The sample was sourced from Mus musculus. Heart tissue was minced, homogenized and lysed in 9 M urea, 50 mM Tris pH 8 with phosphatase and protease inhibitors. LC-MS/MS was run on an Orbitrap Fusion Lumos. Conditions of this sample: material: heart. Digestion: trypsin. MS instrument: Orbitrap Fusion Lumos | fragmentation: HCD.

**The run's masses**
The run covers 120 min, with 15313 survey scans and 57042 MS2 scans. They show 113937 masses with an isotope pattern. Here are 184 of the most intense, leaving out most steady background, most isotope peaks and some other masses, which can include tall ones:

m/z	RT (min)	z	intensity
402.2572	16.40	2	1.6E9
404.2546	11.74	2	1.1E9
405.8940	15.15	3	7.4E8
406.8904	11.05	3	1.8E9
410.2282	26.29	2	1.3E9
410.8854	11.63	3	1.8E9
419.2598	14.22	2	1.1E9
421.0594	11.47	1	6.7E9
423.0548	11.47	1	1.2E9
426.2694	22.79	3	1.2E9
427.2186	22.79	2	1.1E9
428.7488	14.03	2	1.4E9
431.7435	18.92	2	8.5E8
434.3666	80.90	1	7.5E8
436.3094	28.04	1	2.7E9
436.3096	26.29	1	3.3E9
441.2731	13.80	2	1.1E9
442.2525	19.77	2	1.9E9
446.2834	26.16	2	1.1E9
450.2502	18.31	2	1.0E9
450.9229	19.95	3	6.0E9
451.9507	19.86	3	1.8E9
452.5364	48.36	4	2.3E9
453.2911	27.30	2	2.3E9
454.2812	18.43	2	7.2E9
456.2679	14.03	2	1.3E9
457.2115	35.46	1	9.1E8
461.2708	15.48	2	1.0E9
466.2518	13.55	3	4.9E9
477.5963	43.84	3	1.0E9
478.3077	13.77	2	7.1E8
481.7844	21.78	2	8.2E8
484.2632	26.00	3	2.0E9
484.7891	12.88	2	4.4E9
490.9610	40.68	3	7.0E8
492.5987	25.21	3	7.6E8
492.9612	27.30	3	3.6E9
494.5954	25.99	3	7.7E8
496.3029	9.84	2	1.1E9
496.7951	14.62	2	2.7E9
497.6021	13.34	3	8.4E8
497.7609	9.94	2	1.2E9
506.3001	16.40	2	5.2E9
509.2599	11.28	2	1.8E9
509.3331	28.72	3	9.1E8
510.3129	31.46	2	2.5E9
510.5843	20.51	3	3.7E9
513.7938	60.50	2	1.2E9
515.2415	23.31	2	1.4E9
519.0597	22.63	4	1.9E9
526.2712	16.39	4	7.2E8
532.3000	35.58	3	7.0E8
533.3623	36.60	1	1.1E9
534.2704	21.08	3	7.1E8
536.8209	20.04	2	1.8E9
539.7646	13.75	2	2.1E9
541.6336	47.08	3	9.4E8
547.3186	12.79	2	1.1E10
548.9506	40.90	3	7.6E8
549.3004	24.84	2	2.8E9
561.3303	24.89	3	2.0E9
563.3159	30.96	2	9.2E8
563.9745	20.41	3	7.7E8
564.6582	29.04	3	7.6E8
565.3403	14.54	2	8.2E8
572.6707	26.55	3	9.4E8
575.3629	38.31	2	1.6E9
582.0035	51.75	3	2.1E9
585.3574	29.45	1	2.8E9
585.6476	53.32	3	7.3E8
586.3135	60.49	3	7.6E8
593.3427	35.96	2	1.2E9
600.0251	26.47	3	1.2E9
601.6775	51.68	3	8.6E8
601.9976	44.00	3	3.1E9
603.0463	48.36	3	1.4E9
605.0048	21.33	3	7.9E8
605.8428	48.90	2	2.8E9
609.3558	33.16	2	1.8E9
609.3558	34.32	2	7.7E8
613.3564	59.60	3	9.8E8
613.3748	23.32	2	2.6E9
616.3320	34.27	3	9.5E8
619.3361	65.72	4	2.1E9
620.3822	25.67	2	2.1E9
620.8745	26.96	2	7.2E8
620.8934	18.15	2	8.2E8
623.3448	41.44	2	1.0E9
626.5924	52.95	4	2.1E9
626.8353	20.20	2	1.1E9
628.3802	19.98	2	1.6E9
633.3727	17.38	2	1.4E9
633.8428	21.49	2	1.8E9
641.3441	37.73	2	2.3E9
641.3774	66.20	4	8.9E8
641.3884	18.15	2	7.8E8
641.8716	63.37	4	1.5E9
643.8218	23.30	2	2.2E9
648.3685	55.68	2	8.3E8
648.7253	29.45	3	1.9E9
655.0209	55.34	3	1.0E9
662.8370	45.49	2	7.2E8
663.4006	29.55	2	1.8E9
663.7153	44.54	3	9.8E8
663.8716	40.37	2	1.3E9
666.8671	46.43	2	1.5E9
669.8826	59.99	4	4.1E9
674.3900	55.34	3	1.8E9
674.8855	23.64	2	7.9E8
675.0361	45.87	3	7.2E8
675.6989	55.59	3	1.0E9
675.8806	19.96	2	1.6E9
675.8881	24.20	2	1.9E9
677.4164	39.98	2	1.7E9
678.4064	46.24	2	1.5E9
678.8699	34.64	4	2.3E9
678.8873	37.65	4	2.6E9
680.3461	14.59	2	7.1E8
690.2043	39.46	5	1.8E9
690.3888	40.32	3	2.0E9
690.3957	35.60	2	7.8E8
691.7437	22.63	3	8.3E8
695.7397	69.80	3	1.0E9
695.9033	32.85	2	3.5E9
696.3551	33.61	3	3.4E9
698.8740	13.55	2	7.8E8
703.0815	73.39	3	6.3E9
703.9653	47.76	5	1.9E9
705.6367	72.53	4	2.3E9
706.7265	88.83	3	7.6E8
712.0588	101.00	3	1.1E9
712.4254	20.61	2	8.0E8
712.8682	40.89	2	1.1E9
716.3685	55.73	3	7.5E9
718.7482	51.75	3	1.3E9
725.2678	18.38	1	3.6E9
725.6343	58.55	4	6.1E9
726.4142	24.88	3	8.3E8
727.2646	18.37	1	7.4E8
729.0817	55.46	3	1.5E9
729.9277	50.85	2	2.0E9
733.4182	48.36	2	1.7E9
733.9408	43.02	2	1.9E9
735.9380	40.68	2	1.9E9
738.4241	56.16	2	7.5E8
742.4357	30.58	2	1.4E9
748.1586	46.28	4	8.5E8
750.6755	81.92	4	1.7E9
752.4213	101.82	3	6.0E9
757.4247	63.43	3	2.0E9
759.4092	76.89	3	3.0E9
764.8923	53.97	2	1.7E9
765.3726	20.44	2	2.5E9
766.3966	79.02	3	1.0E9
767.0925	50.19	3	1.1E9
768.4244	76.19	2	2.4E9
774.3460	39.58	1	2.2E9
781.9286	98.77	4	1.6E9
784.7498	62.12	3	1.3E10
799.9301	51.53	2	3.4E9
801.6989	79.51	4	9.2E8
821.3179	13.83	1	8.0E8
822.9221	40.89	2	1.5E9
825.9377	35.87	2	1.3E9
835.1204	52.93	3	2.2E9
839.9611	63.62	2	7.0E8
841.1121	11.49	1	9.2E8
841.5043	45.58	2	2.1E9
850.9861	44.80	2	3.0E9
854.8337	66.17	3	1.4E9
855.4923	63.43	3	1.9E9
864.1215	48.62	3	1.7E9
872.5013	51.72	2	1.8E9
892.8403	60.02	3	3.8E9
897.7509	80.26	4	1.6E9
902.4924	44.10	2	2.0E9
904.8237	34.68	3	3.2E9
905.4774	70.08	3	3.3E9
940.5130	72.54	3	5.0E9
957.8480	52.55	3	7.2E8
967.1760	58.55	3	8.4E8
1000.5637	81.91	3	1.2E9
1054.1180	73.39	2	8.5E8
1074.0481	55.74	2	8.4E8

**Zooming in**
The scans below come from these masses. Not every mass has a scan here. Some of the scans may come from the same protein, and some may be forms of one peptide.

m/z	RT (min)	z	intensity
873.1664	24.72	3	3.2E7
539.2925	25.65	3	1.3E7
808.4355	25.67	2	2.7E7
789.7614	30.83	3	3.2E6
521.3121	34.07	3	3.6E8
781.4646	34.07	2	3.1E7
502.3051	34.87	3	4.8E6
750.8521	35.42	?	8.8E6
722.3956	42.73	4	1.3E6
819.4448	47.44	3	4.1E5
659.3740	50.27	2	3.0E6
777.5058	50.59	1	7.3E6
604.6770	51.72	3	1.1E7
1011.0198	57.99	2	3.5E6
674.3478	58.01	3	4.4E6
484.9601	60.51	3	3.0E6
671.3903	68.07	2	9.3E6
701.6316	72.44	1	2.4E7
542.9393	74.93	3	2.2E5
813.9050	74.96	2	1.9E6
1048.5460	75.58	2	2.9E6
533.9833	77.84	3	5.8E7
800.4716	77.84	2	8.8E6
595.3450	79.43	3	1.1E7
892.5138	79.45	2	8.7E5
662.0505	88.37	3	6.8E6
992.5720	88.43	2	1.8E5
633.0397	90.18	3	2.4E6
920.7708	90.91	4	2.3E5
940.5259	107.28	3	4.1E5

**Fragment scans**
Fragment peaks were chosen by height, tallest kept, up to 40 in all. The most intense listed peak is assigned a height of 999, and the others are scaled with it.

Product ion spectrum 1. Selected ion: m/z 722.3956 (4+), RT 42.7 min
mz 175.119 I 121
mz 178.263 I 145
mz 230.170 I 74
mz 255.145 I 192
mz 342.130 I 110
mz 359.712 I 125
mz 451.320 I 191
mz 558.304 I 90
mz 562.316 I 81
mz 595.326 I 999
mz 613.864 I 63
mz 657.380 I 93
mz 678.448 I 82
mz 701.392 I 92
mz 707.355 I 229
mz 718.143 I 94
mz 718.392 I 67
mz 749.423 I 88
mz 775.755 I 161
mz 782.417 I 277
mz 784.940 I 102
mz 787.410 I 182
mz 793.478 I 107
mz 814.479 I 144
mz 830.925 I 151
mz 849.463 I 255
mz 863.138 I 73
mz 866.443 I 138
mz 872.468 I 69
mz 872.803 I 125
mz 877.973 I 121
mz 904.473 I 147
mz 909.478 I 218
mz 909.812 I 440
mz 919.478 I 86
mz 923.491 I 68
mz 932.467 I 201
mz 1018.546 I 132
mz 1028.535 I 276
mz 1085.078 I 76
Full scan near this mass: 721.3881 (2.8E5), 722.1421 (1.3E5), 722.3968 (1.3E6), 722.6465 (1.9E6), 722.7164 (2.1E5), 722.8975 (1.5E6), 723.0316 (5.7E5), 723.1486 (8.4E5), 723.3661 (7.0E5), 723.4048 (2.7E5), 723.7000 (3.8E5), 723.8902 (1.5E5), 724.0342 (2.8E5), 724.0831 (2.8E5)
Assignments:
* 175.119 = y1 +R
* 782.417 = y8
* 595.326 = y12++
* 787.410 = y16++
* 830.925 = y17++ +S
* 866.443 = y18++ +A
* 1028.535 = y21++ +PNL
* 1085.078 = y22++ +L
* 775.755 = y23+++ +R
* 562.316 = b3 +(tmtpro)-AAD
* 359.712 = b4++ +R
* 613.864 = b9++
* 657.380 = b10++ +S
* 749.423 = b12++ +PS
* 784.940 = b13++ +A
* 849.463 = b14++ +E
* 877.973 = b15++ +G
* 872.468 = b24+++
* 255.145 = y2-NH3
* 1018.546 = y10-NH3
* 558.304 = y11-NH3++
* 701.392 = b4-NH3
* 814.479 = b5-NH3
* 718.143 = precursor-NH3++++
* 718.392 = precursor-NH3++++ 13C
* 872.803 = b24+++ 13C
Match: (tmtpro)-AADRLPNLASPSAEGPPRPSPGTAPR - 99%
From: Target of Myb1 membrane trafficking protein (Tom1, O88746)

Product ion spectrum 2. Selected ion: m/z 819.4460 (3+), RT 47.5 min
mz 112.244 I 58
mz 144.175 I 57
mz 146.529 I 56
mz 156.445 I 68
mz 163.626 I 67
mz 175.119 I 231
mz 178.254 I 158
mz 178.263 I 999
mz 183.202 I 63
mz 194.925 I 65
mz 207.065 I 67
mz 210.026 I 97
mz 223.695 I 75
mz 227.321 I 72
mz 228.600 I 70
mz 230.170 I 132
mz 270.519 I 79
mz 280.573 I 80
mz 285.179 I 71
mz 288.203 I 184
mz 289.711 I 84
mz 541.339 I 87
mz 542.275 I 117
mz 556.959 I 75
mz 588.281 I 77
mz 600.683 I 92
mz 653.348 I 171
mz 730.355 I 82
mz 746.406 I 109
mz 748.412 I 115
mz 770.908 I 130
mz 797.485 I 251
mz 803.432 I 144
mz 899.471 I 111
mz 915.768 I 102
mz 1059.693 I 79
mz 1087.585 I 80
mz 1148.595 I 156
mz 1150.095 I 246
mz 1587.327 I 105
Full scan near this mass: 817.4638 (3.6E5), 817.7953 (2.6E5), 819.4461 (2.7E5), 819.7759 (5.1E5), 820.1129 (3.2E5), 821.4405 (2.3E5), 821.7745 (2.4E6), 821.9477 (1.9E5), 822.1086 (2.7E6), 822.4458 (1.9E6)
Assignments:
* 175.119 = y1 +R
* 288.203 = y2 +L
* 746.406 = y6
* 803.432 = y7 +G
* 1087.585 = y10 +GNL
* 541.339 = b4++
* 770.908 = b9++
* 899.471 = b12++ +LGS
Match: (tmtpro)-EK(tmtpro)SQAC(cam)GGNLGSIEELR - 90%
From: Serine/threonine-protein kinase 24 (Stk24, Q99KH8)

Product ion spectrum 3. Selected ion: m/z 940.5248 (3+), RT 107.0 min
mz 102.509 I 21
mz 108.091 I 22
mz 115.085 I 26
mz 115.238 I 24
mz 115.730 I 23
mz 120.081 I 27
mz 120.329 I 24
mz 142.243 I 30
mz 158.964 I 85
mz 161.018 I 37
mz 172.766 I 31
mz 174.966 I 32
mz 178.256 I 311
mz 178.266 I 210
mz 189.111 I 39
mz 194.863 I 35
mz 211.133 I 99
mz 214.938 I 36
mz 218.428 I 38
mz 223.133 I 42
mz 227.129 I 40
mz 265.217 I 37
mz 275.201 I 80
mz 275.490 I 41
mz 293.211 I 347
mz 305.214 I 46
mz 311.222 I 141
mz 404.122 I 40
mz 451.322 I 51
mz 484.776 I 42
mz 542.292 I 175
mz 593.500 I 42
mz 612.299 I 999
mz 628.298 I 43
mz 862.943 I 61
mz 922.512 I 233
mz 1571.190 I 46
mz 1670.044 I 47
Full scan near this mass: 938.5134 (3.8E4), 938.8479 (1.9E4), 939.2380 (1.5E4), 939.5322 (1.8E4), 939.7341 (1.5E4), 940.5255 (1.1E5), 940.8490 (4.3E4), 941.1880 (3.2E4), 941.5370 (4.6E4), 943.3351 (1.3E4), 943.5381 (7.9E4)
Assignments: none
Match: no reliable match

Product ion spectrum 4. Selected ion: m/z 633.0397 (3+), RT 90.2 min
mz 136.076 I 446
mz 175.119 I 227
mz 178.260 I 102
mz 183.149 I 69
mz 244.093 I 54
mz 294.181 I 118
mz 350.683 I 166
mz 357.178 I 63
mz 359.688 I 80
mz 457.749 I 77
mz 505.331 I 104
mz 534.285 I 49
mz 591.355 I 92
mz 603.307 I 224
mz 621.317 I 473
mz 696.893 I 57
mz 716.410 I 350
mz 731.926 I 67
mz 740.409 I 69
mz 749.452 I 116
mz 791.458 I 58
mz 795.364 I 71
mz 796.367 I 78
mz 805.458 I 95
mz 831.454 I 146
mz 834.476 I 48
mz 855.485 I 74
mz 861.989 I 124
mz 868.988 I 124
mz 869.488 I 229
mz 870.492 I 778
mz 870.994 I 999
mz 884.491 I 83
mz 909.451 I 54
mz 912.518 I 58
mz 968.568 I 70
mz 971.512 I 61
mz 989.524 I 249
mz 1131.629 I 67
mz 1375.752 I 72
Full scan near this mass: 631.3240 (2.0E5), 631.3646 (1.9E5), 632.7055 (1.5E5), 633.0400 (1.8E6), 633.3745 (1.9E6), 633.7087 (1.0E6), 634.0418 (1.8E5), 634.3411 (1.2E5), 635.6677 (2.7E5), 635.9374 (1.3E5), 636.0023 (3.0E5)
Assignments:
* 175.119 = y1 +R
* 716.410 = y6
* 696.893 = y11++
* 740.409 = y12++ +S
* 505.331 = b2 +(tmtpro)-LS
* 749.452 = b4 +PF
* 912.518 = b5 +Y
* 591.355 = b7++ +LR
* 731.926 = b10++ +PPS
* 805.458 = b11++ +F
* 855.485 = y7-NH3
* 968.568 = y8-NH3
* 1131.629 = y9-NH3
* 1375.752 = y11-NH3
* 136.076 = immonium Y
Match: (tmtpro)-LSPFYLRPPSFLR - 99%
From: Alpha-crystallin B chain (Cryab, P23927)

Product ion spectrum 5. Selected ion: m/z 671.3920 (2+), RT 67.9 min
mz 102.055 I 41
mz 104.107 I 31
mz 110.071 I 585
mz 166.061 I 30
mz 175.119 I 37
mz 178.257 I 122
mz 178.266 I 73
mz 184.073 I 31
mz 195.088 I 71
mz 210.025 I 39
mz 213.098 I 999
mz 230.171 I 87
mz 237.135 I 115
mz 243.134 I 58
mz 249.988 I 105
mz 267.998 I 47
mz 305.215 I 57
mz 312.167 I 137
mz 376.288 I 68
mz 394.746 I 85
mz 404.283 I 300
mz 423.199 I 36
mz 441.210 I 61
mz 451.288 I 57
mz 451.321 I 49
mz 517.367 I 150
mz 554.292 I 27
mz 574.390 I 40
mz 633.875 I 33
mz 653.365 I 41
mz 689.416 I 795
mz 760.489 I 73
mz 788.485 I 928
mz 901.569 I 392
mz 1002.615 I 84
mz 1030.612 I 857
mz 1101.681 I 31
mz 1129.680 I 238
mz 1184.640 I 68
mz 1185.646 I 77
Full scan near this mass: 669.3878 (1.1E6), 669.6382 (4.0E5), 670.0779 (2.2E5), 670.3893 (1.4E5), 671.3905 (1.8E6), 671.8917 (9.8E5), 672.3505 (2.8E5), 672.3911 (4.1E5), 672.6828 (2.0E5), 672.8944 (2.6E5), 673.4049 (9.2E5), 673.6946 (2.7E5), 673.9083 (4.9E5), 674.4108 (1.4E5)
Assignments:
* 213.098 = y2 +HG
* 312.167 = y3 +V
* 441.210 = y4 +E
* 554.292 = y5 +I
* 653.365 = y6 +V
* 404.283 = b1 +(tmtpro)-V
* 517.367 = b2 +L
* 574.390 = b3 +G
* 689.416 = b4 +D
* 788.485 = b5 +V
* 901.569 = b6 +I
* 1030.612 = b7 +E
* 1129.680 = b8 +V
* 633.875 = b9++ +H
* 195.088 = y2-H2O
* 423.199 = y4-H2O
* 376.288 = a1
* 760.489 = a5
* 1002.615 = a7
* 1101.681 = a8
* 237.135 = VH internal
* 243.134 = IE internal
* 102.055 = immonium E
* 110.071 = immonium H
* 305.215 = whole tag
Match: (tmtpro)-VLGDVIEVHG - 99%
From: Alpha-crystallin B chain (Cryab, P23927)

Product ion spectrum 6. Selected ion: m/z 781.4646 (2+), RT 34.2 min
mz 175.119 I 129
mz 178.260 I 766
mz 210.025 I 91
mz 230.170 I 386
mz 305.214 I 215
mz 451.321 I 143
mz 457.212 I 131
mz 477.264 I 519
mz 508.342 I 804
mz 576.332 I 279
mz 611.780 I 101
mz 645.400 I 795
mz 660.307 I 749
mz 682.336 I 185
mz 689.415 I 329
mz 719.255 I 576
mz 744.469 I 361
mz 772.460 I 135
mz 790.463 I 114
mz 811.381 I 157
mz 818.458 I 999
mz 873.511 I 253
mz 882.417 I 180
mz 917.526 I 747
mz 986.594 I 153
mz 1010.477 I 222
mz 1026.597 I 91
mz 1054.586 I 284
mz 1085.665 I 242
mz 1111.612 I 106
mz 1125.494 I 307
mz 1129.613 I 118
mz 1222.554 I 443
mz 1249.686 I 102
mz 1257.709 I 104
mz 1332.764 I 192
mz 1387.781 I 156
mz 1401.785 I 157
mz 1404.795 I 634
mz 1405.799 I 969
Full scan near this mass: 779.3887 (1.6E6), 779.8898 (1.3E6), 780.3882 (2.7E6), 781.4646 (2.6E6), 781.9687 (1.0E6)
Assignments:
* 451.321 = y1 +K(tmtpro)
* 508.342 = y2 +G
* 645.400 = y3 +H
* 744.469 = y4 +V
* 873.511 = y5 +E
* 986.594 = y6 +I
* 1085.665 = y7 +V
* 477.264 = b2 +(tmtpro)-GD
* 576.332 = b3 +V
* 689.415 = b4 +I
* 818.458 = b5 +E
* 917.526 = b6 +V
* 1054.586 = b7 +H
* 1111.612 = b8 +G
* 790.463 = a5
* 1026.597 = a7
* 772.460 = precursor-H2O++
* 305.214 = whole tag
Match: (tmtpro)-GDVIEVHGK(tmtpro) - 99%
From: Alpha-crystallin B chain (Cryab, P23927)

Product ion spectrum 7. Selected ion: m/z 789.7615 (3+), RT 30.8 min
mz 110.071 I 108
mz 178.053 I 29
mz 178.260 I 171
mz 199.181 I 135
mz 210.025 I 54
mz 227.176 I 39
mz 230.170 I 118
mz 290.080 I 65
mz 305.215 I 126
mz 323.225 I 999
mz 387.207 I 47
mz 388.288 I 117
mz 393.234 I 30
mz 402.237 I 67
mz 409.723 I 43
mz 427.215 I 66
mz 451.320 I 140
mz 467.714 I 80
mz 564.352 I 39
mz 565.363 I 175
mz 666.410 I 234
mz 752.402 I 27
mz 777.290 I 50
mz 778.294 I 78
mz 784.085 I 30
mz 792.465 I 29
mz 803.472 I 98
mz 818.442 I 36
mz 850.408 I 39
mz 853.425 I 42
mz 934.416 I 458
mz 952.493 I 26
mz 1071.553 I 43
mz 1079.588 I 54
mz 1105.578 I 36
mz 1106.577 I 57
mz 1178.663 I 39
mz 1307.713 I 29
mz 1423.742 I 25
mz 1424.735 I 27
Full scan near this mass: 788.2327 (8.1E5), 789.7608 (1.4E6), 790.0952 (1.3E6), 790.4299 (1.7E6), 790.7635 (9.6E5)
Assignments:
* 451.320 = y1 +K(tmtpro)
* 565.363 = y2 +N
* 666.410 = y3 +T
* 803.472 = y4 +H
* 402.237 = y4++
* 227.176 = b2 +LI
* 387.207 = b3 +C(cam)
* 1079.588 = b6 +EMK(tmtpro)
* 1178.663 = b7 +V
* 1307.713 = b8 +E
* 393.234 = y4-H2O++
* 199.181 = a2
* 784.085 = precursor-NH3+++
* 792.465 = EMK(tmtpro)V internal
* 853.425 = C(cam)EMK(tmtpro) internal
* 110.071 = immonium H
* 305.215 = whole tag
Match: LIC(cam)EMK(tmtpro)VEEQHTNK(tmtpro) - 99%
From: Acyl-coenzyme A thioesterase 13 (Acot13, Q9CQR4)

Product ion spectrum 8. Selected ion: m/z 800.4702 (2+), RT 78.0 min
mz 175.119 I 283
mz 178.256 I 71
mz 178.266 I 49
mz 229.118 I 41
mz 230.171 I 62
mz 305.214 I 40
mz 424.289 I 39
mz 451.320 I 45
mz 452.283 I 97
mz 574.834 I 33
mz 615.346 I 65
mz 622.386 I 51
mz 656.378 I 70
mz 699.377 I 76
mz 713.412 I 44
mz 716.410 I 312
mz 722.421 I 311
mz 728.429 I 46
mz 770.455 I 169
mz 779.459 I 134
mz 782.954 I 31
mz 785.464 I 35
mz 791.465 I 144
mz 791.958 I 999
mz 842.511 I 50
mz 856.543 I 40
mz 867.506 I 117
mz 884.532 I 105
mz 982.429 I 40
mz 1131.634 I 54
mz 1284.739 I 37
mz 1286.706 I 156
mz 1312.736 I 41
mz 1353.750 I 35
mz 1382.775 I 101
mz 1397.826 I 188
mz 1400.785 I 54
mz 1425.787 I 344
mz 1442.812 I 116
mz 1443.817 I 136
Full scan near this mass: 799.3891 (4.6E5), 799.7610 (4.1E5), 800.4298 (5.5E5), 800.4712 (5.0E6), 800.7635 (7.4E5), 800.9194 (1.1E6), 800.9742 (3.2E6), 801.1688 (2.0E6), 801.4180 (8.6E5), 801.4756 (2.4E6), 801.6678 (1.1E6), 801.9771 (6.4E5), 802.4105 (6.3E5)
Compared with scan 4, this peptide measures about 297.17 Da lighter. Shared peaks include scan 4's y1 and y6. Moved by the same mass: that scan's b4 to 452.283 (b1 here), b5 to 615.346 (b2 here).
Assignments:
* 175.119 = y1 +R
* 716.410 = y6
* 574.834 = y9++ +YLR
* 452.283 = b1 +(tmtpro)-F
* 615.346 = b2 +Y
* 728.429 = b3 +L
* 884.532 = b4 +R
* 1312.736 = b8
* 713.412 = b9++ +L
* 699.377 = y6-NH3
* 1131.634 = y9-NH3
* 867.506 = b4-NH3
* 424.289 = a1
* 856.543 = a4
* 1284.739 = a8
* 791.465 = precursor-H2O++
* 791.958 = precursor-NH3++
* 305.214 = whole tag
Match: (tmtpro)-FYLRPPSFLR - 99%
From: Alpha-crystallin B chain (Cryab, P23927)

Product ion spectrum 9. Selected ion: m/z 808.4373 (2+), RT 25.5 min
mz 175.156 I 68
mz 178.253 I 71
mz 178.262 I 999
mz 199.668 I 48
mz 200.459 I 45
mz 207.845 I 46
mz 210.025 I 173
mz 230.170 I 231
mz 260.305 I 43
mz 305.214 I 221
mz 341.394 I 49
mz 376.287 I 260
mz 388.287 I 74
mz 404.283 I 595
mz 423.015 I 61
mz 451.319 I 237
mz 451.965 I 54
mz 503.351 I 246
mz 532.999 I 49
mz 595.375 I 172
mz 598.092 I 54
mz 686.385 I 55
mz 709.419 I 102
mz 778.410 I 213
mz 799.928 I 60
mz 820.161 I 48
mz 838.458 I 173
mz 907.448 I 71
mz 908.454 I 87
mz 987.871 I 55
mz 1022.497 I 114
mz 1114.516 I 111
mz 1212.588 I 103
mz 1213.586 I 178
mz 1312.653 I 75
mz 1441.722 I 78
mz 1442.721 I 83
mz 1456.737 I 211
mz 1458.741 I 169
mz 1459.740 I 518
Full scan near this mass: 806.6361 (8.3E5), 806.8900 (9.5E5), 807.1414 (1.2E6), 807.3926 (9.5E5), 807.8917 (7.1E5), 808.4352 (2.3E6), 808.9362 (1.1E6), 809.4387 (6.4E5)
Assignments:
* 451.319 = y1 +K(tmtpro)
* 595.375 = y3 +GS
* 709.419 = y4 +N
* 838.458 = y5 +E
* 1212.588 = y8 +VC(cam)D
* 404.283 = b1 +(tmtpro)-V
* 503.351 = b2 +V
* 778.410 = b4 +C(cam)D
* 907.448 = b5 +E
* 376.287 = a1
* 799.928 = precursor-NH3++
* 305.214 = whole tag
Match: (tmtpro)-VVC(cam)DENGSK(tmtpro) - 99%
From: Polyadenylate-binding protein 1 (Pabpc1, P29341)

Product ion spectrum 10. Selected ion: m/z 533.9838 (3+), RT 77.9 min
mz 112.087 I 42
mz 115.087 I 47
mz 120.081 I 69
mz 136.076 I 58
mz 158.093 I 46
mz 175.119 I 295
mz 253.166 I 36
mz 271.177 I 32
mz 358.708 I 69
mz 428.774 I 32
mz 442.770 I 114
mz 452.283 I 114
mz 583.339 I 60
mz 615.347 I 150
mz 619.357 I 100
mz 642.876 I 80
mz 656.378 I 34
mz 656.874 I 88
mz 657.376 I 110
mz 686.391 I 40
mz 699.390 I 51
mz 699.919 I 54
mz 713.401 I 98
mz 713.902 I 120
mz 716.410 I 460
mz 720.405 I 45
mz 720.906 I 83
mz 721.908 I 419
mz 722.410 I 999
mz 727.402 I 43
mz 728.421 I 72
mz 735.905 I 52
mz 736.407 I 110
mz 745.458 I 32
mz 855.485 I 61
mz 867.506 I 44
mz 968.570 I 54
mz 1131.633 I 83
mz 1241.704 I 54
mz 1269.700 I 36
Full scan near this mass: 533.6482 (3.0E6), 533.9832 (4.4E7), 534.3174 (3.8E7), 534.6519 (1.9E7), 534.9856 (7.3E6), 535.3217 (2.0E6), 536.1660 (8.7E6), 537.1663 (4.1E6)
Same neutral mass as scan 8, in a different charge state and at about the same time. Shared peaks include that scan's b1, b2, y1 and y6.
Assignments:
* 175.119 = y1 +R
* 619.357 = y5
* 716.410 = y6 +P
* 358.708 = y6++
* 452.283 = b1 +(tmtpro)-F
* 615.347 = b2 +Y
* 442.770 = b4++ +LR
* 583.339 = b7++ +PPS
* 656.874 = b8++ +F
* 158.093 = y1-NH3
* 271.177 = y2-NH3
* 699.390 = y6-NH3
* 855.485 = y7-NH3
* 968.570 = y8-NH3
* 1131.633 = y9-NH3
* 867.506 = b4-NH3
* 112.087 = immonium R-NH3
* 120.081 = immonium F
* 136.076 = immonium Y
* 657.376 = b8++ 13C
Match: (tmtpro)-FYLRPPSFLR - 99%
From: Alpha-crystallin B chain (Cryab, P23927)

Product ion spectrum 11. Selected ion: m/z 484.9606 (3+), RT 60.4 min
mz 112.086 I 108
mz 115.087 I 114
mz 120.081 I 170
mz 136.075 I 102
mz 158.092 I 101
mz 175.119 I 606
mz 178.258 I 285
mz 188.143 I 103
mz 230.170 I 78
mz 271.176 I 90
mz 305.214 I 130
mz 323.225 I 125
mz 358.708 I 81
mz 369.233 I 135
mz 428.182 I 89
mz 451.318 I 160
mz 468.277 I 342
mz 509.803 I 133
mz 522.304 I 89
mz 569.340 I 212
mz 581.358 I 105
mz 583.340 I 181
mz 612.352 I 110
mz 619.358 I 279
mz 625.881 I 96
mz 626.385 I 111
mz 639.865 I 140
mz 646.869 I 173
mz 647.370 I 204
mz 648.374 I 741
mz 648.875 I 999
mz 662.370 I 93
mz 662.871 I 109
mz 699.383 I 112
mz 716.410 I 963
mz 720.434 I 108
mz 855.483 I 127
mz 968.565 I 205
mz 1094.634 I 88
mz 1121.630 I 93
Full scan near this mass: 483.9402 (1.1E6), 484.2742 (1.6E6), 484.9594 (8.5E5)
Compared with scan 8, this peptide measures about 147.07 Da lighter. Shared peaks include scan 8's y1 and y6. Shifted by that mass: scan 8's b2 to 468.277 (b1 here), b3 to 581.358 (b2 here).
Assignments:
* 175.119 = y1 +R
* 522.304 = y4 +SFL
* 619.358 = y5 +P
* 716.410 = y6 +P
* 358.708 = y6++
* 468.277 = b1 +(tmtpro)-Y
* 581.358 = b2 +L
* 369.233 = b3++ +R
* 509.803 = b6++ +PPS
* 583.340 = b7++ +F
* 158.092 = y1-NH3
* 271.176 = y2-NH3
* 699.383 = y6-NH3
* 855.483 = y7-NH3
* 968.565 = y8-NH3
* 720.434 = b3-NH3
* 112.086 = immonium R-NH3
* 120.081 = immonium F
* 136.075 = immonium Y
* 305.214 = whole tag
Match: (tmtpro)-YLRPPSFLR - 99%
From: Alpha-crystallin B chain (Cryab, P23927)

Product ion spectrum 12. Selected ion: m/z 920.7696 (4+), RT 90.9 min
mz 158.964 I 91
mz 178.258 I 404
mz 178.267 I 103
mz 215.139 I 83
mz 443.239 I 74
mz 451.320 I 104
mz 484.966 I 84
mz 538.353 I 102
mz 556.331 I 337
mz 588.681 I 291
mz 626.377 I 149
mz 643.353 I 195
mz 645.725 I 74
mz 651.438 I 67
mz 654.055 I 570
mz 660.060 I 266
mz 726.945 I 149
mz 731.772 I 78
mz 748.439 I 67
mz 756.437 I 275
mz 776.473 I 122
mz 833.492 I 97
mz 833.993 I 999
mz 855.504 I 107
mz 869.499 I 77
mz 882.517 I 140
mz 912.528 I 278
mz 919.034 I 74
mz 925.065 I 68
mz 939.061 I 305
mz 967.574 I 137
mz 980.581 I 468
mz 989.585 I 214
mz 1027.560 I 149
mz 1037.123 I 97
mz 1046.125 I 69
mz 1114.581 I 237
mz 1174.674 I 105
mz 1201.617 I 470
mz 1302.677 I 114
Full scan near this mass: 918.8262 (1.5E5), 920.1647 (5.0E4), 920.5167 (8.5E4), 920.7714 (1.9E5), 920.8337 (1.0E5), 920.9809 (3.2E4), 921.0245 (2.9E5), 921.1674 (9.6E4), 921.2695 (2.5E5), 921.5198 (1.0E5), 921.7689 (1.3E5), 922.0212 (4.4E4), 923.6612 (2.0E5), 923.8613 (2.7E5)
Assignments:
* 443.239 = y4
* 643.353 = y6 +TV
* 756.437 = y7 +L
* 855.504 = y8 +V
* 912.528 = y9 +G
* 1027.560 = y10 +D
* 1114.581 = y11 +S
* 1201.617 = y12 +S
* 726.945 = b7++
* 484.966 = b7+++
* 776.473 = b8++ +V
* 833.993 = b9++ +D
* 556.331 = b9+++
* 882.517 = b10++ +P
* 588.681 = b10+++
* 939.061 = b11++ +L
* 626.377 = b11+++
* 989.585 = b12++ +T
* 660.060 = b12+++
* 1046.125 = b13++ +I
* 980.581 = b12-H2O++
* 1037.123 = b13-H2O++
* 1174.674 = b16-H2O++
* 215.139 = LT internal
Match: (tmtpro)-K(tmtpro)YRIPADVDPLTITSSLSSDGVLTVNGPR - 99%
From: Alpha-crystallin B chain (Cryab, P23927)

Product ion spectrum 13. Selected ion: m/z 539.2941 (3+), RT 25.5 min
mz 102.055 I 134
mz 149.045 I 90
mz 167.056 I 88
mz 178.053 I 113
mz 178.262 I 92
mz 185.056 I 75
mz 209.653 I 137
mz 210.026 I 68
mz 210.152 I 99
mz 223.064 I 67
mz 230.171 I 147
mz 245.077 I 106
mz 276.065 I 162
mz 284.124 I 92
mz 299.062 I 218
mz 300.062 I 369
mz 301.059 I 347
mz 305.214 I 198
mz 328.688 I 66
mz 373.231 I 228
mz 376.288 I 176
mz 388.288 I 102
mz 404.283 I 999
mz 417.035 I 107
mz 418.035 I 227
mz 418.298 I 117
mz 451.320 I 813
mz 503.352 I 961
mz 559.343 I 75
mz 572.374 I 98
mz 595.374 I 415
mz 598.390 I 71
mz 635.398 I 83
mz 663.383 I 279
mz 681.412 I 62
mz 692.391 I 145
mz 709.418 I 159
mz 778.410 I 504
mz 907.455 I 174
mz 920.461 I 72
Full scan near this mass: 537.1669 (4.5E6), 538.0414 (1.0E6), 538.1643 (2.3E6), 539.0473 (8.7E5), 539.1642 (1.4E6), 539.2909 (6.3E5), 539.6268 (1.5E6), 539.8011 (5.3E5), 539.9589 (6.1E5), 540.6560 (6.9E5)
The same neutral mass as scan 9, in a different charge state and at about the same time. The peaks in common include scan 9's b1, b2, b4, b5, y1, y3 and y4.
Assignments:
* 451.320 = y1 +K(tmtpro)
* 595.374 = y3 +GS
* 709.418 = y4 +N
* 404.283 = b1 +(tmtpro)-V
* 503.352 = b2 +V
* 663.383 = b3 +C(cam)
* 778.410 = b4 +D
* 907.455 = b5 +E
* 692.391 = y4-NH3
* 376.288 = a1
* 245.077 = DE internal
* 276.065 = C(cam)D internal
* 102.055 = immonium E
* 305.214 = whole tag
Match: (tmtpro)-VVC(cam)DENGSK(tmtpro) - 99%
From: Polyadenylate-binding protein 1 (Pabpc1, P29341)

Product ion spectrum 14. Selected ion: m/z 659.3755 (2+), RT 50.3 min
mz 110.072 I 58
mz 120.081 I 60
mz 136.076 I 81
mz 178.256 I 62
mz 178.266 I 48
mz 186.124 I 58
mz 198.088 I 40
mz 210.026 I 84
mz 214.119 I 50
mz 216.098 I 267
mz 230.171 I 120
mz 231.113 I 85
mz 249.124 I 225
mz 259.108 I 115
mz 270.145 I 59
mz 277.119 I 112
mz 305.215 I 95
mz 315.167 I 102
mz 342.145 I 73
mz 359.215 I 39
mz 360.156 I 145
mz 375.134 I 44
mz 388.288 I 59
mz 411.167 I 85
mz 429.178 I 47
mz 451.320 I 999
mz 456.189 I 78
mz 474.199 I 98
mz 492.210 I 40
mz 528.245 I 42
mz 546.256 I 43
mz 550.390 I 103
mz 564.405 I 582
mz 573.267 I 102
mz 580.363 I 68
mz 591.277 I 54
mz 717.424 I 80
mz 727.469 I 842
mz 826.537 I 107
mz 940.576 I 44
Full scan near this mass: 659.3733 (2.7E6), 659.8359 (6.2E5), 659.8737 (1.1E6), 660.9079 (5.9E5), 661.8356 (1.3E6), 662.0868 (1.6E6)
Assignments:
* 451.320 = y1 +K(tmtpro)
* 564.405 = y2 +I
* 727.469 = y3 +Y
* 826.537 = y4 +V
* 940.576 = y5 +N
* 277.119 = b2 +EF
* 492.210 = b4 +TN
* 591.277 = b5 +V
* 259.108 = b2-H2O
* 360.156 = b3-H2O
* 474.199 = b4-H2O
* 573.267 = b5-H2O
* 249.124 = a2
* 186.124 = NV-CO internal
* 198.088 = TN-H2O internal
* 214.119 = NV internal
* 216.098 = TN internal
* 315.167 = TNV internal
* 120.081 = immonium F
* 136.076 = immonium Y
* 305.215 = whole tag
Match: EFTNVYIK(tmtpro) - 99%
From: Polyadenylate-binding protein 1 (Pabpc1, P29341)

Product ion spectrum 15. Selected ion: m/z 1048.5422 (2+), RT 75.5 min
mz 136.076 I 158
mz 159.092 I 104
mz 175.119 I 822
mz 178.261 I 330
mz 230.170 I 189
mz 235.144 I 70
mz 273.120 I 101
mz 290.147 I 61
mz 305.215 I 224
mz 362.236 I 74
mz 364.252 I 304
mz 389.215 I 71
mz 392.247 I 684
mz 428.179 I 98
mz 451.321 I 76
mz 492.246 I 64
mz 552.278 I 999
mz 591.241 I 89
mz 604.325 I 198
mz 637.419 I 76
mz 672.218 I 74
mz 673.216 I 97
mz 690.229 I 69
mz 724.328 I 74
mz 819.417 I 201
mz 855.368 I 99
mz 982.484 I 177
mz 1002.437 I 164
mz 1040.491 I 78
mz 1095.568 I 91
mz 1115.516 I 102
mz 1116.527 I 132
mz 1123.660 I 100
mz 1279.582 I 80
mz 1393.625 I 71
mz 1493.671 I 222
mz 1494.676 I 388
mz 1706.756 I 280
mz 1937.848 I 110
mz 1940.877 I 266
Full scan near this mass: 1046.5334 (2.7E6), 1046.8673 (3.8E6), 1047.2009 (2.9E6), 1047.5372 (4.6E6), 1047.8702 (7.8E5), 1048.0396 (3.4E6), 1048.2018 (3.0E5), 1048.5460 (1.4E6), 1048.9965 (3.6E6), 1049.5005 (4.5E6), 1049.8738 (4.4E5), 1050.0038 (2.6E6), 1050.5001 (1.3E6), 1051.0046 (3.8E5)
Assignments: none
Match: no reliable match

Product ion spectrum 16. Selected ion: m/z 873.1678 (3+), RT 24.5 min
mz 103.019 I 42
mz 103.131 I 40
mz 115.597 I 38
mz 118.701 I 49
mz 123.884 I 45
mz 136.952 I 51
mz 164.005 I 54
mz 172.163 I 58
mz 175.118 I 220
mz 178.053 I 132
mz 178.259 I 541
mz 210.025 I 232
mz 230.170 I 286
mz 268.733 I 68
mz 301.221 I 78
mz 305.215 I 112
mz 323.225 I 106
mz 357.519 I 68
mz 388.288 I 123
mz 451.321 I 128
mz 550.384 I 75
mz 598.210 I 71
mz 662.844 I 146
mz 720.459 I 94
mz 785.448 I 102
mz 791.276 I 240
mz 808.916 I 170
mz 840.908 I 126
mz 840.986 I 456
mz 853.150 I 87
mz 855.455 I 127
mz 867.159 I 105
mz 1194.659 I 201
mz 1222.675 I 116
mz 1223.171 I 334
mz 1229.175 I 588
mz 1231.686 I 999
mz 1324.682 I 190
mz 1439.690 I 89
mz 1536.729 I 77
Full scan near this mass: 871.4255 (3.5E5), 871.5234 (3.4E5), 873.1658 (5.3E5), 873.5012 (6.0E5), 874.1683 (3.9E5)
Assignments: none
Match: no confident match

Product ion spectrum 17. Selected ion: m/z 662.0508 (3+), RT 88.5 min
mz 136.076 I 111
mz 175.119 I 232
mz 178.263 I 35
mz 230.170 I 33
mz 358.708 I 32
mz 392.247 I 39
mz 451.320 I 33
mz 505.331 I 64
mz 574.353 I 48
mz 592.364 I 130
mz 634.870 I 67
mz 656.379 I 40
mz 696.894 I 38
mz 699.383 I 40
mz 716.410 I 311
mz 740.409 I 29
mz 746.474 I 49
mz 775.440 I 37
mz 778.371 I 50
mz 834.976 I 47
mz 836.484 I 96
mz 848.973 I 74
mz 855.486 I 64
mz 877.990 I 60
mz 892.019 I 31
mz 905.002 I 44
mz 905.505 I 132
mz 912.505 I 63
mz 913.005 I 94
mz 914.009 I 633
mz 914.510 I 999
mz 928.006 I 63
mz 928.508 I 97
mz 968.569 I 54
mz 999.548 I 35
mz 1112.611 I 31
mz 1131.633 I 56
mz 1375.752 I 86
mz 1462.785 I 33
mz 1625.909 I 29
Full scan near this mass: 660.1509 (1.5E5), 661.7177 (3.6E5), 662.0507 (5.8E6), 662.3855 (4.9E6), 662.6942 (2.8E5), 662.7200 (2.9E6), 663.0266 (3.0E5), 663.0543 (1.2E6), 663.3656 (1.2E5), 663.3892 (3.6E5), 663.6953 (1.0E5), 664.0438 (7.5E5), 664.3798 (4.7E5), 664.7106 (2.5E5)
Compared with scan 4, this peptide measures about 87.03 Da heavier. The peaks in common include that scan's y1, y6, y11++ and y12++. Moved by the same mass, divided by the ion's charge: that scan's b2 to 592.364 (b3 here), b4 to 836.484 (b5 here), b5 to 999.548 (b6 here), b7++ to 634.870 (b8++ here), b10++ to 775.440 (b11++ here).
Assignments:
* 175.119 = y1 +R
* 716.410 = y6
* 358.708 = y6++
* 696.894 = y11++
* 740.409 = y12++ +S
* 392.247 = b1 +(tmtpro)-S
* 505.331 = b2 +L
* 592.364 = b3 +S
* 836.484 = b5 +PF
* 999.548 = b6 +Y
* 634.870 = b8++ +LR
* 775.440 = b11++ +PPS
* 848.973 = b12++ +F
* 699.383 = y6-NH3
* 855.486 = y7-NH3
* 968.569 = y8-NH3
* 1131.633 = y9-NH3
* 1375.752 = y11-NH3
* 1462.785 = y12-NH3
* 574.353 = b3-H2O
* 656.379 = precursor-NH3+++
* 136.076 = immonium Y
Match: (tmtpro)-SLSPFYLRPPSFLR - 99%
From: Alpha-crystallin B chain (Cryab, P23927)

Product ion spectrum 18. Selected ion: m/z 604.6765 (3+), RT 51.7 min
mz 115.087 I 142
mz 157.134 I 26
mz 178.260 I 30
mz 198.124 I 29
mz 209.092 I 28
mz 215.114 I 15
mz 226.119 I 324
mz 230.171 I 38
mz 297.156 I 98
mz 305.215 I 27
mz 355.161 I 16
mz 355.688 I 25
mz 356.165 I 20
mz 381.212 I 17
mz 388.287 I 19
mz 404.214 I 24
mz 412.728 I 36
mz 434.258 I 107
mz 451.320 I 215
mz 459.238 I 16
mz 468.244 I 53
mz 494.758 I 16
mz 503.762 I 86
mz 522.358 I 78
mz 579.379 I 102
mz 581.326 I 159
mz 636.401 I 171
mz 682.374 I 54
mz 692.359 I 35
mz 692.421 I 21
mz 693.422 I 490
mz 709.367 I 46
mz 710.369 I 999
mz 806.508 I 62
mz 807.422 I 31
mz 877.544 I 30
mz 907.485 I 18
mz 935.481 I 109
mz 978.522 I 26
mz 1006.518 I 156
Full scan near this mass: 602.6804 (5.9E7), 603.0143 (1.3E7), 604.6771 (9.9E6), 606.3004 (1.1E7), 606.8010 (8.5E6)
Assignments:
* 451.320 = y1 +K(tmtpro)
* 522.358 = y2 +A
* 579.379 = y3 +G
* 636.401 = y4 +G
* 693.422 = y5 +G
* 806.508 = y6 +I
* 877.544 = y7 +A
* 434.258 = b1 +(tmtpro)-E
* 581.326 = b2 +F
* 710.369 = b3 +E
* 807.422 = b4 +P
* 935.481 = b5 +Q
* 1006.518 = b6 +A
* 692.359 = b3-H2O
* 682.374 = a3
* 907.485 = a5
* 978.522 = a6
* 198.124 = PQ-CO internal
* 226.119 = PQ internal
* 297.156 = PQA internal
* 355.161 = EPQ internal
* 305.215 = whole tag
Match: (tmtpro)-EFEPQAIGGGAK(tmtpro) - 99%
From: Sec1 family domain-containing protein 2 (Scfd2, Q8BTY8)

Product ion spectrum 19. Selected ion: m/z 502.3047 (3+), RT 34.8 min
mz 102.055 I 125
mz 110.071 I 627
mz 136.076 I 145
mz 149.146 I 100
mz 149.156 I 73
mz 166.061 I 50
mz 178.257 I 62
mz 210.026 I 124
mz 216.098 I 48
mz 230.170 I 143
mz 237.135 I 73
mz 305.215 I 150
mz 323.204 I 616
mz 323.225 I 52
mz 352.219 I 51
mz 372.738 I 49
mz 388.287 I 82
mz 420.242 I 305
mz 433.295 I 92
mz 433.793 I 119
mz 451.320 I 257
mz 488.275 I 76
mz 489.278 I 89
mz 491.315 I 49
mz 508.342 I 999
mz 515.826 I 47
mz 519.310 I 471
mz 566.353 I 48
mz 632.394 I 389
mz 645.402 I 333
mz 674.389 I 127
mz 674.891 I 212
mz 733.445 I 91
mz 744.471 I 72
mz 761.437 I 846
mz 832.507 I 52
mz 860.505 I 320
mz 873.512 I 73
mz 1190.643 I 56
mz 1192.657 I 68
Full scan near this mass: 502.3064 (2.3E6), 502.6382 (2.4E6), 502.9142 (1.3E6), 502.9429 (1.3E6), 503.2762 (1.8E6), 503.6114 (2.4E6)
Against scan 6, this peptide measures about 57.02 Da lighter. Recurring here: that scan's y1, y2, y3, y4 and y5. Shifted by that mass: scan 6's b2 to 420.242 (b1 here), b3 to 519.310 (b2 here), b4 to 632.394 (b3 here), b5 to 761.437 (b4 here), b6 to 860.505 (b5 here).
Assignments:
* 451.320 = y1 +K(tmtpro)
* 508.342 = y2 +G
* 645.402 = y3 +H
* 323.204 = y3++
* 744.471 = y4 +V
* 372.738 = y4++
* 873.512 = y5 +E
* 420.242 = b1 +(tmtpro)-D
* 519.310 = b2 +V
* 632.394 = b3 +I
* 761.437 = b4 +E
* 860.505 = b5 +V
* 491.315 = a2
* 733.445 = a4
* 832.507 = a5
* 237.135 = VH internal
* 102.055 = immonium E
* 110.071 = immonium H
* 305.215 = whole tag
Match: (tmtpro)-DVIEVHGK(tmtpro) - 99%
From: Alpha-crystallin B chain (Cryab, P23927)

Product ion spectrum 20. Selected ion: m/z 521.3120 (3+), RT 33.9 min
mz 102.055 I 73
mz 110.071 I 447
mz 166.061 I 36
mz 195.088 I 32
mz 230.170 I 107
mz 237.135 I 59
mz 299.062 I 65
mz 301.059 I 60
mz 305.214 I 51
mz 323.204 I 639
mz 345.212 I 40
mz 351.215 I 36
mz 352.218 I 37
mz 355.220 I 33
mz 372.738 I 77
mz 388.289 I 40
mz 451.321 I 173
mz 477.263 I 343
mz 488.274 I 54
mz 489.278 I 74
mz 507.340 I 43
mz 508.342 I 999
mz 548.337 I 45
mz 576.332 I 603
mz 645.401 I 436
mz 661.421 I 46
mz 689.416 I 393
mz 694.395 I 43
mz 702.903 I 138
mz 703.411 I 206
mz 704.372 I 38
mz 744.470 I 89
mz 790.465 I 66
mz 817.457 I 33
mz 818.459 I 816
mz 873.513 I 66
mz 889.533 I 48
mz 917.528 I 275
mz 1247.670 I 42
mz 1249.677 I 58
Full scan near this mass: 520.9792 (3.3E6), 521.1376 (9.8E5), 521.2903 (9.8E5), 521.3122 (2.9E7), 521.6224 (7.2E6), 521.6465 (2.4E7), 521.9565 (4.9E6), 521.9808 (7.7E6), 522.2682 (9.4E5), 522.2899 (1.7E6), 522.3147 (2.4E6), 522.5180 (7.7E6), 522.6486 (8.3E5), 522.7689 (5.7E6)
Same neutral mass as scan 6, in a different charge state and at about the same time. Shared peaks include that scan's b4, b5, b6, y1, y2, y3, y4 and y5.
Assignments:
* 451.321 = y1 +K(tmtpro)
* 508.342 = y2 +G
* 645.401 = y3 +H
* 323.204 = y3++
* 744.470 = y4 +V
* 372.738 = y4++
* 873.513 = y5 +E
* 477.263 = b2 +(tmtpro)-GD
* 576.332 = b3 +V
* 689.416 = b4 +I
* 818.459 = b5 +E
* 917.528 = b6 +V
* 548.337 = a3
* 661.421 = a4
* 790.465 = a5
* 889.533 = a6
* 195.088 = HG internal
* 237.135 = VH internal
* 102.055 = immonium E
* 110.071 = immonium H
* 305.214 = whole tag
Match: (tmtpro)-GDVIEVHGK(tmtpro) - 99%
From: Alpha-crystallin B chain (Cryab, P23927)

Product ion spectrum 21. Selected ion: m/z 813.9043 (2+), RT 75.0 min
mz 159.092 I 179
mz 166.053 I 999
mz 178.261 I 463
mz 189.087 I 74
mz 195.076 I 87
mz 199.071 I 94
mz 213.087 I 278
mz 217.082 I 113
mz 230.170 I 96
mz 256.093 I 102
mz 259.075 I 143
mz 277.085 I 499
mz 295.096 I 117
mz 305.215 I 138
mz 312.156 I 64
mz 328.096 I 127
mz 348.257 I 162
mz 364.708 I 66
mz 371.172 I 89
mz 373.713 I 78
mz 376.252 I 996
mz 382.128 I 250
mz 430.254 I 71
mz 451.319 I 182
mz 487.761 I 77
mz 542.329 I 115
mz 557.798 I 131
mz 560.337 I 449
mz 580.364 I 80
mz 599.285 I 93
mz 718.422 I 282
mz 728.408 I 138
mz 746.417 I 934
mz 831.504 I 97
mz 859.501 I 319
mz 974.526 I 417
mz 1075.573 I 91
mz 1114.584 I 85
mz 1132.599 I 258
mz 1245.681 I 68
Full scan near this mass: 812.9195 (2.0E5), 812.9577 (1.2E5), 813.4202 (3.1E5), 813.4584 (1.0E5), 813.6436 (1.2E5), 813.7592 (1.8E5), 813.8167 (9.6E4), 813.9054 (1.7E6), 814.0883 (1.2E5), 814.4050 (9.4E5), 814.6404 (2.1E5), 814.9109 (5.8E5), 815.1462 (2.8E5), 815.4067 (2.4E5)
Assignments:
* 166.053 = y1 +M(ox)
* 295.096 = y2 +E
* 382.128 = y3 +S
* 376.252 = b1 +(tmtpro)-A
* 560.337 = b3 +PS
* 746.417 = b4 +W
* 859.501 = b5 +I
* 974.526 = b6 +D
* 1075.573 = b7 +T
* 1132.599 = b8 +G
* 1245.681 = b9 +L
* 277.085 = y2-H2O
* 542.329 = b3-H2O
* 728.408 = b4-H2O
* 1114.584 = b8-H2O
* 348.257 = a1
* 718.422 = a4
* 831.504 = a5
* 189.087 = DT-CO internal
* 199.071 = DT-H2O internal
* 217.082 = DT internal
* 371.172 = PSW internal
* 599.285 = PSWID internal
* 159.092 = immonium W
* 305.215 = whole tag
Match: (tmtpro)-APSWIDTGLSEM(ox) - 99%
From: Alpha-crystallin B chain (Cryab, P23927)

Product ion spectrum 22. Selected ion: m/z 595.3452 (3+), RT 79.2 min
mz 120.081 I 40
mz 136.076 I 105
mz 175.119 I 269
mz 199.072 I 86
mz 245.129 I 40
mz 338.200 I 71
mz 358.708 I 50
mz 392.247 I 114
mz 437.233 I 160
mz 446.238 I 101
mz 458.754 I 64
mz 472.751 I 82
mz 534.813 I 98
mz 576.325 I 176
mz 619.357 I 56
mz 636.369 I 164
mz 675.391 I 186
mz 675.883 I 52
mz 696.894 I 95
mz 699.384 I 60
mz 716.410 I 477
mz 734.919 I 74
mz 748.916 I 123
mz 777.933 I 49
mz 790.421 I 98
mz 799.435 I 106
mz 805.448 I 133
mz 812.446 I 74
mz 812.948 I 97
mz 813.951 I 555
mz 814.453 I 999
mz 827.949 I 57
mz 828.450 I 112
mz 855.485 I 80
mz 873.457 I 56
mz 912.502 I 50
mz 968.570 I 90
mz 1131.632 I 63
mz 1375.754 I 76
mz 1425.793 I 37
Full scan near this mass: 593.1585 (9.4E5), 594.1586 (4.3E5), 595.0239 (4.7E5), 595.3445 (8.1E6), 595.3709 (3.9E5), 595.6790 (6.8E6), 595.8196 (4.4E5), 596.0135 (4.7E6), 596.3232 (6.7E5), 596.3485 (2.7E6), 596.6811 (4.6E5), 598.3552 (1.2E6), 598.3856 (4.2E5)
Compared with scan 4, this peptide measures about 113.08 Da lighter. Recurring here: scan 4's y1, y6 and y11++. Moved by the same mass, divided by the ion's charge: that scan's b2 to 392.247 (b1 here), b4 to 636.369 (b3 here), b5 to 799.435 (b4 here), b7++ to 534.813 (b6++ here), b11++ to 748.916 (b10++ here).
Assignments:
* 175.119 = y1 +R
* 619.357 = y5
* 716.410 = y6 +P
* 358.708 = y6++
* 696.894 = y11++
* 392.247 = b1 +(tmtpro)-S
* 636.369 = b3 +PF
* 799.435 = b4 +Y
* 534.813 = b6++ +LR
* 748.916 = b10++
* 699.384 = y6-NH3
* 855.485 = y7-NH3
* 968.570 = y8-NH3
* 1131.632 = y9-NH3
* 1375.754 = y11-NH3
* 245.129 = PF internal
* 120.081 = immonium F
* 136.076 = immonium Y
Match: (tmtpro)-SPFYLRPPSFLR - 99%
From: Alpha-crystallin B chain (Cryab, P23927)

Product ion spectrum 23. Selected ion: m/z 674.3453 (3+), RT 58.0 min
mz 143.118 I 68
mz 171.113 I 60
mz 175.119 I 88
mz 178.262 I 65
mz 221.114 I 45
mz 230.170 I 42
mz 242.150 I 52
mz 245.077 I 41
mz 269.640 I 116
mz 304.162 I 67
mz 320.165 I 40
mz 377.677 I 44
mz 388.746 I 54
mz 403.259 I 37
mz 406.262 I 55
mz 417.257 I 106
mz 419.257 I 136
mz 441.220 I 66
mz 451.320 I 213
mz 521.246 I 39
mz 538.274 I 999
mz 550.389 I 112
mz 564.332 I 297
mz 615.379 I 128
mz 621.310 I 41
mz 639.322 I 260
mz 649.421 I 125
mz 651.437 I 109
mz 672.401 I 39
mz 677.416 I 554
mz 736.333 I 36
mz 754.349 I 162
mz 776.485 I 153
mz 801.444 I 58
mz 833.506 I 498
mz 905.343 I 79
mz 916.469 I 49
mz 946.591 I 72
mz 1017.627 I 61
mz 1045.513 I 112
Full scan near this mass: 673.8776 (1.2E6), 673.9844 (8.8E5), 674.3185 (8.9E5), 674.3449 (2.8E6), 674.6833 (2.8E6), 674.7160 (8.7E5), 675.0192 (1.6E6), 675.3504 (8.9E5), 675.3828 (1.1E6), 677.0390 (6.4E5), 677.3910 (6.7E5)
Assignments:
* 175.119 = y1 +R
* 304.162 = y2 +E
* 441.220 = y3 +H
* 221.114 = y3++
* 538.274 = y4 +P
* 269.640 = y4++
* 639.322 = y5 +T
* 320.165 = y5++
* 754.349 = y6 +D
* 377.677 = y6++
* 905.343 = y7 +C(triox)
* 406.262 = b1 +(tmtpro)-T
* 564.332 = b3 +TG
* 677.416 = b4 +L
* 776.485 = b5 +V
* 833.506 = b6 +G
* 946.591 = b7 +L
* 1017.627 = b8 +A
* 521.246 = y4-NH3
* 621.310 = y5-H2O
* 736.333 = y6-H2O
* 649.421 = a4
* 143.118 = GL-CO internal
* 171.113 = GL internal
* 242.150 = GLA internal
Match: (tmtpro)-TTGLVGLAVC(triox)DTPHER - 90%
From: NADH dehydrogenase [ubiquinone] 1 alpha subcomplex subunit 5 (Ndufa5, Q9CPP6)

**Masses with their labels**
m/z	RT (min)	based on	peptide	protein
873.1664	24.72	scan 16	unknown	-
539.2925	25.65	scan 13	(tmtpro)-VVC(cam)DENGSK(tmtpro)	Pabpc1
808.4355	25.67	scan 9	(tmtpro)-VVC(cam)DENGSK(tmtpro)	Pabpc1
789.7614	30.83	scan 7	LIC(cam)EMK(tmtpro)VEEQHTNK(tmtpro)	Acot13
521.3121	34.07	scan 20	(tmtpro)-GDVIEVHGK(tmtpro)	Cryab
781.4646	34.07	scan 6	(tmtpro)-GDVIEVHGK(tmtpro)	Cryab
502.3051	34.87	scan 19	(tmtpro)-DVIEVHGK(tmtpro)	Cryab
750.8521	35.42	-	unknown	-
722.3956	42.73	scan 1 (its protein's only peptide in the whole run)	(tmtpro)-AADRLPNLASPSAEGPPRPSPGTAPR	Tom1 (rests on one peptide)
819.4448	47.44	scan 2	(tmtpro)-EK(tmtpro)SQAC(cam)GGNLGSIEELR	Stk24
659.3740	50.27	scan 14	EFTNVYIK(tmtpro)	Pabpc1
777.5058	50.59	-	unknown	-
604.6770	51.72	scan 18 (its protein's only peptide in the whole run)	(tmtpro)-EFEPQAIGGGAK(tmtpro)	Scfd2 (rests on one peptide)
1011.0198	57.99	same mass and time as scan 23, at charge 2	(tmtpro)-TTGLVGLAVC(triox)DTPHER	Ndufa5
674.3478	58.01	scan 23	(tmtpro)-TTGLVGLAVC(triox)DTPHER	Ndufa5
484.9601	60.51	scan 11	(tmtpro)-YLRPPSFLR	Cryab
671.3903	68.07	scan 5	(tmtpro)-VLGDVIEVHG	Cryab
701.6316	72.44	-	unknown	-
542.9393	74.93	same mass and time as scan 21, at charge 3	(tmtpro)-APSWIDTGLSEM(ox)	Cryab
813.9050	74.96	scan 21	(tmtpro)-APSWIDTGLSEM(ox)	Cryab
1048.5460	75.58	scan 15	unknown	-
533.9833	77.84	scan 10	(tmtpro)-FYLRPPSFLR	Cryab
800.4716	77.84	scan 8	(tmtpro)-FYLRPPSFLR	Cryab
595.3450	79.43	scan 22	(tmtpro)-SPFYLRPPSFLR	Cryab
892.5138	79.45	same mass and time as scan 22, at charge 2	(tmtpro)-SPFYLRPPSFLR	Cryab
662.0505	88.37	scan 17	(tmtpro)-SLSPFYLRPPSFLR	Cryab
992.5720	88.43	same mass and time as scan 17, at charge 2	(tmtpro)-SLSPFYLRPPSFLR	Cryab
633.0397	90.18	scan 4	(tmtpro)-LSPFYLRPPSFLR	Cryab
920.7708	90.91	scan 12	(tmtpro)-K(tmtpro)YRIPADVDPLTITSSLSSDGVLTVNGPR	Cryab
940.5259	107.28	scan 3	unknown	-

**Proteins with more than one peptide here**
- Scans 4, 5, 6, 8, 10, 11, 12, 17, 19, 20, 21 and 22: 10 peptides of Alpha-crystallin B chain (Cryab, P23927). These scans cover residues 43-68, 93-103 and 121-149 of its 175 residues.
- Scans 9, 13 and 14: 2 peptides of Polyadenylate-binding protein 1 (Pabpc1, P29341). These scans cover residues 130-138 and 189-196 of its 636 residues.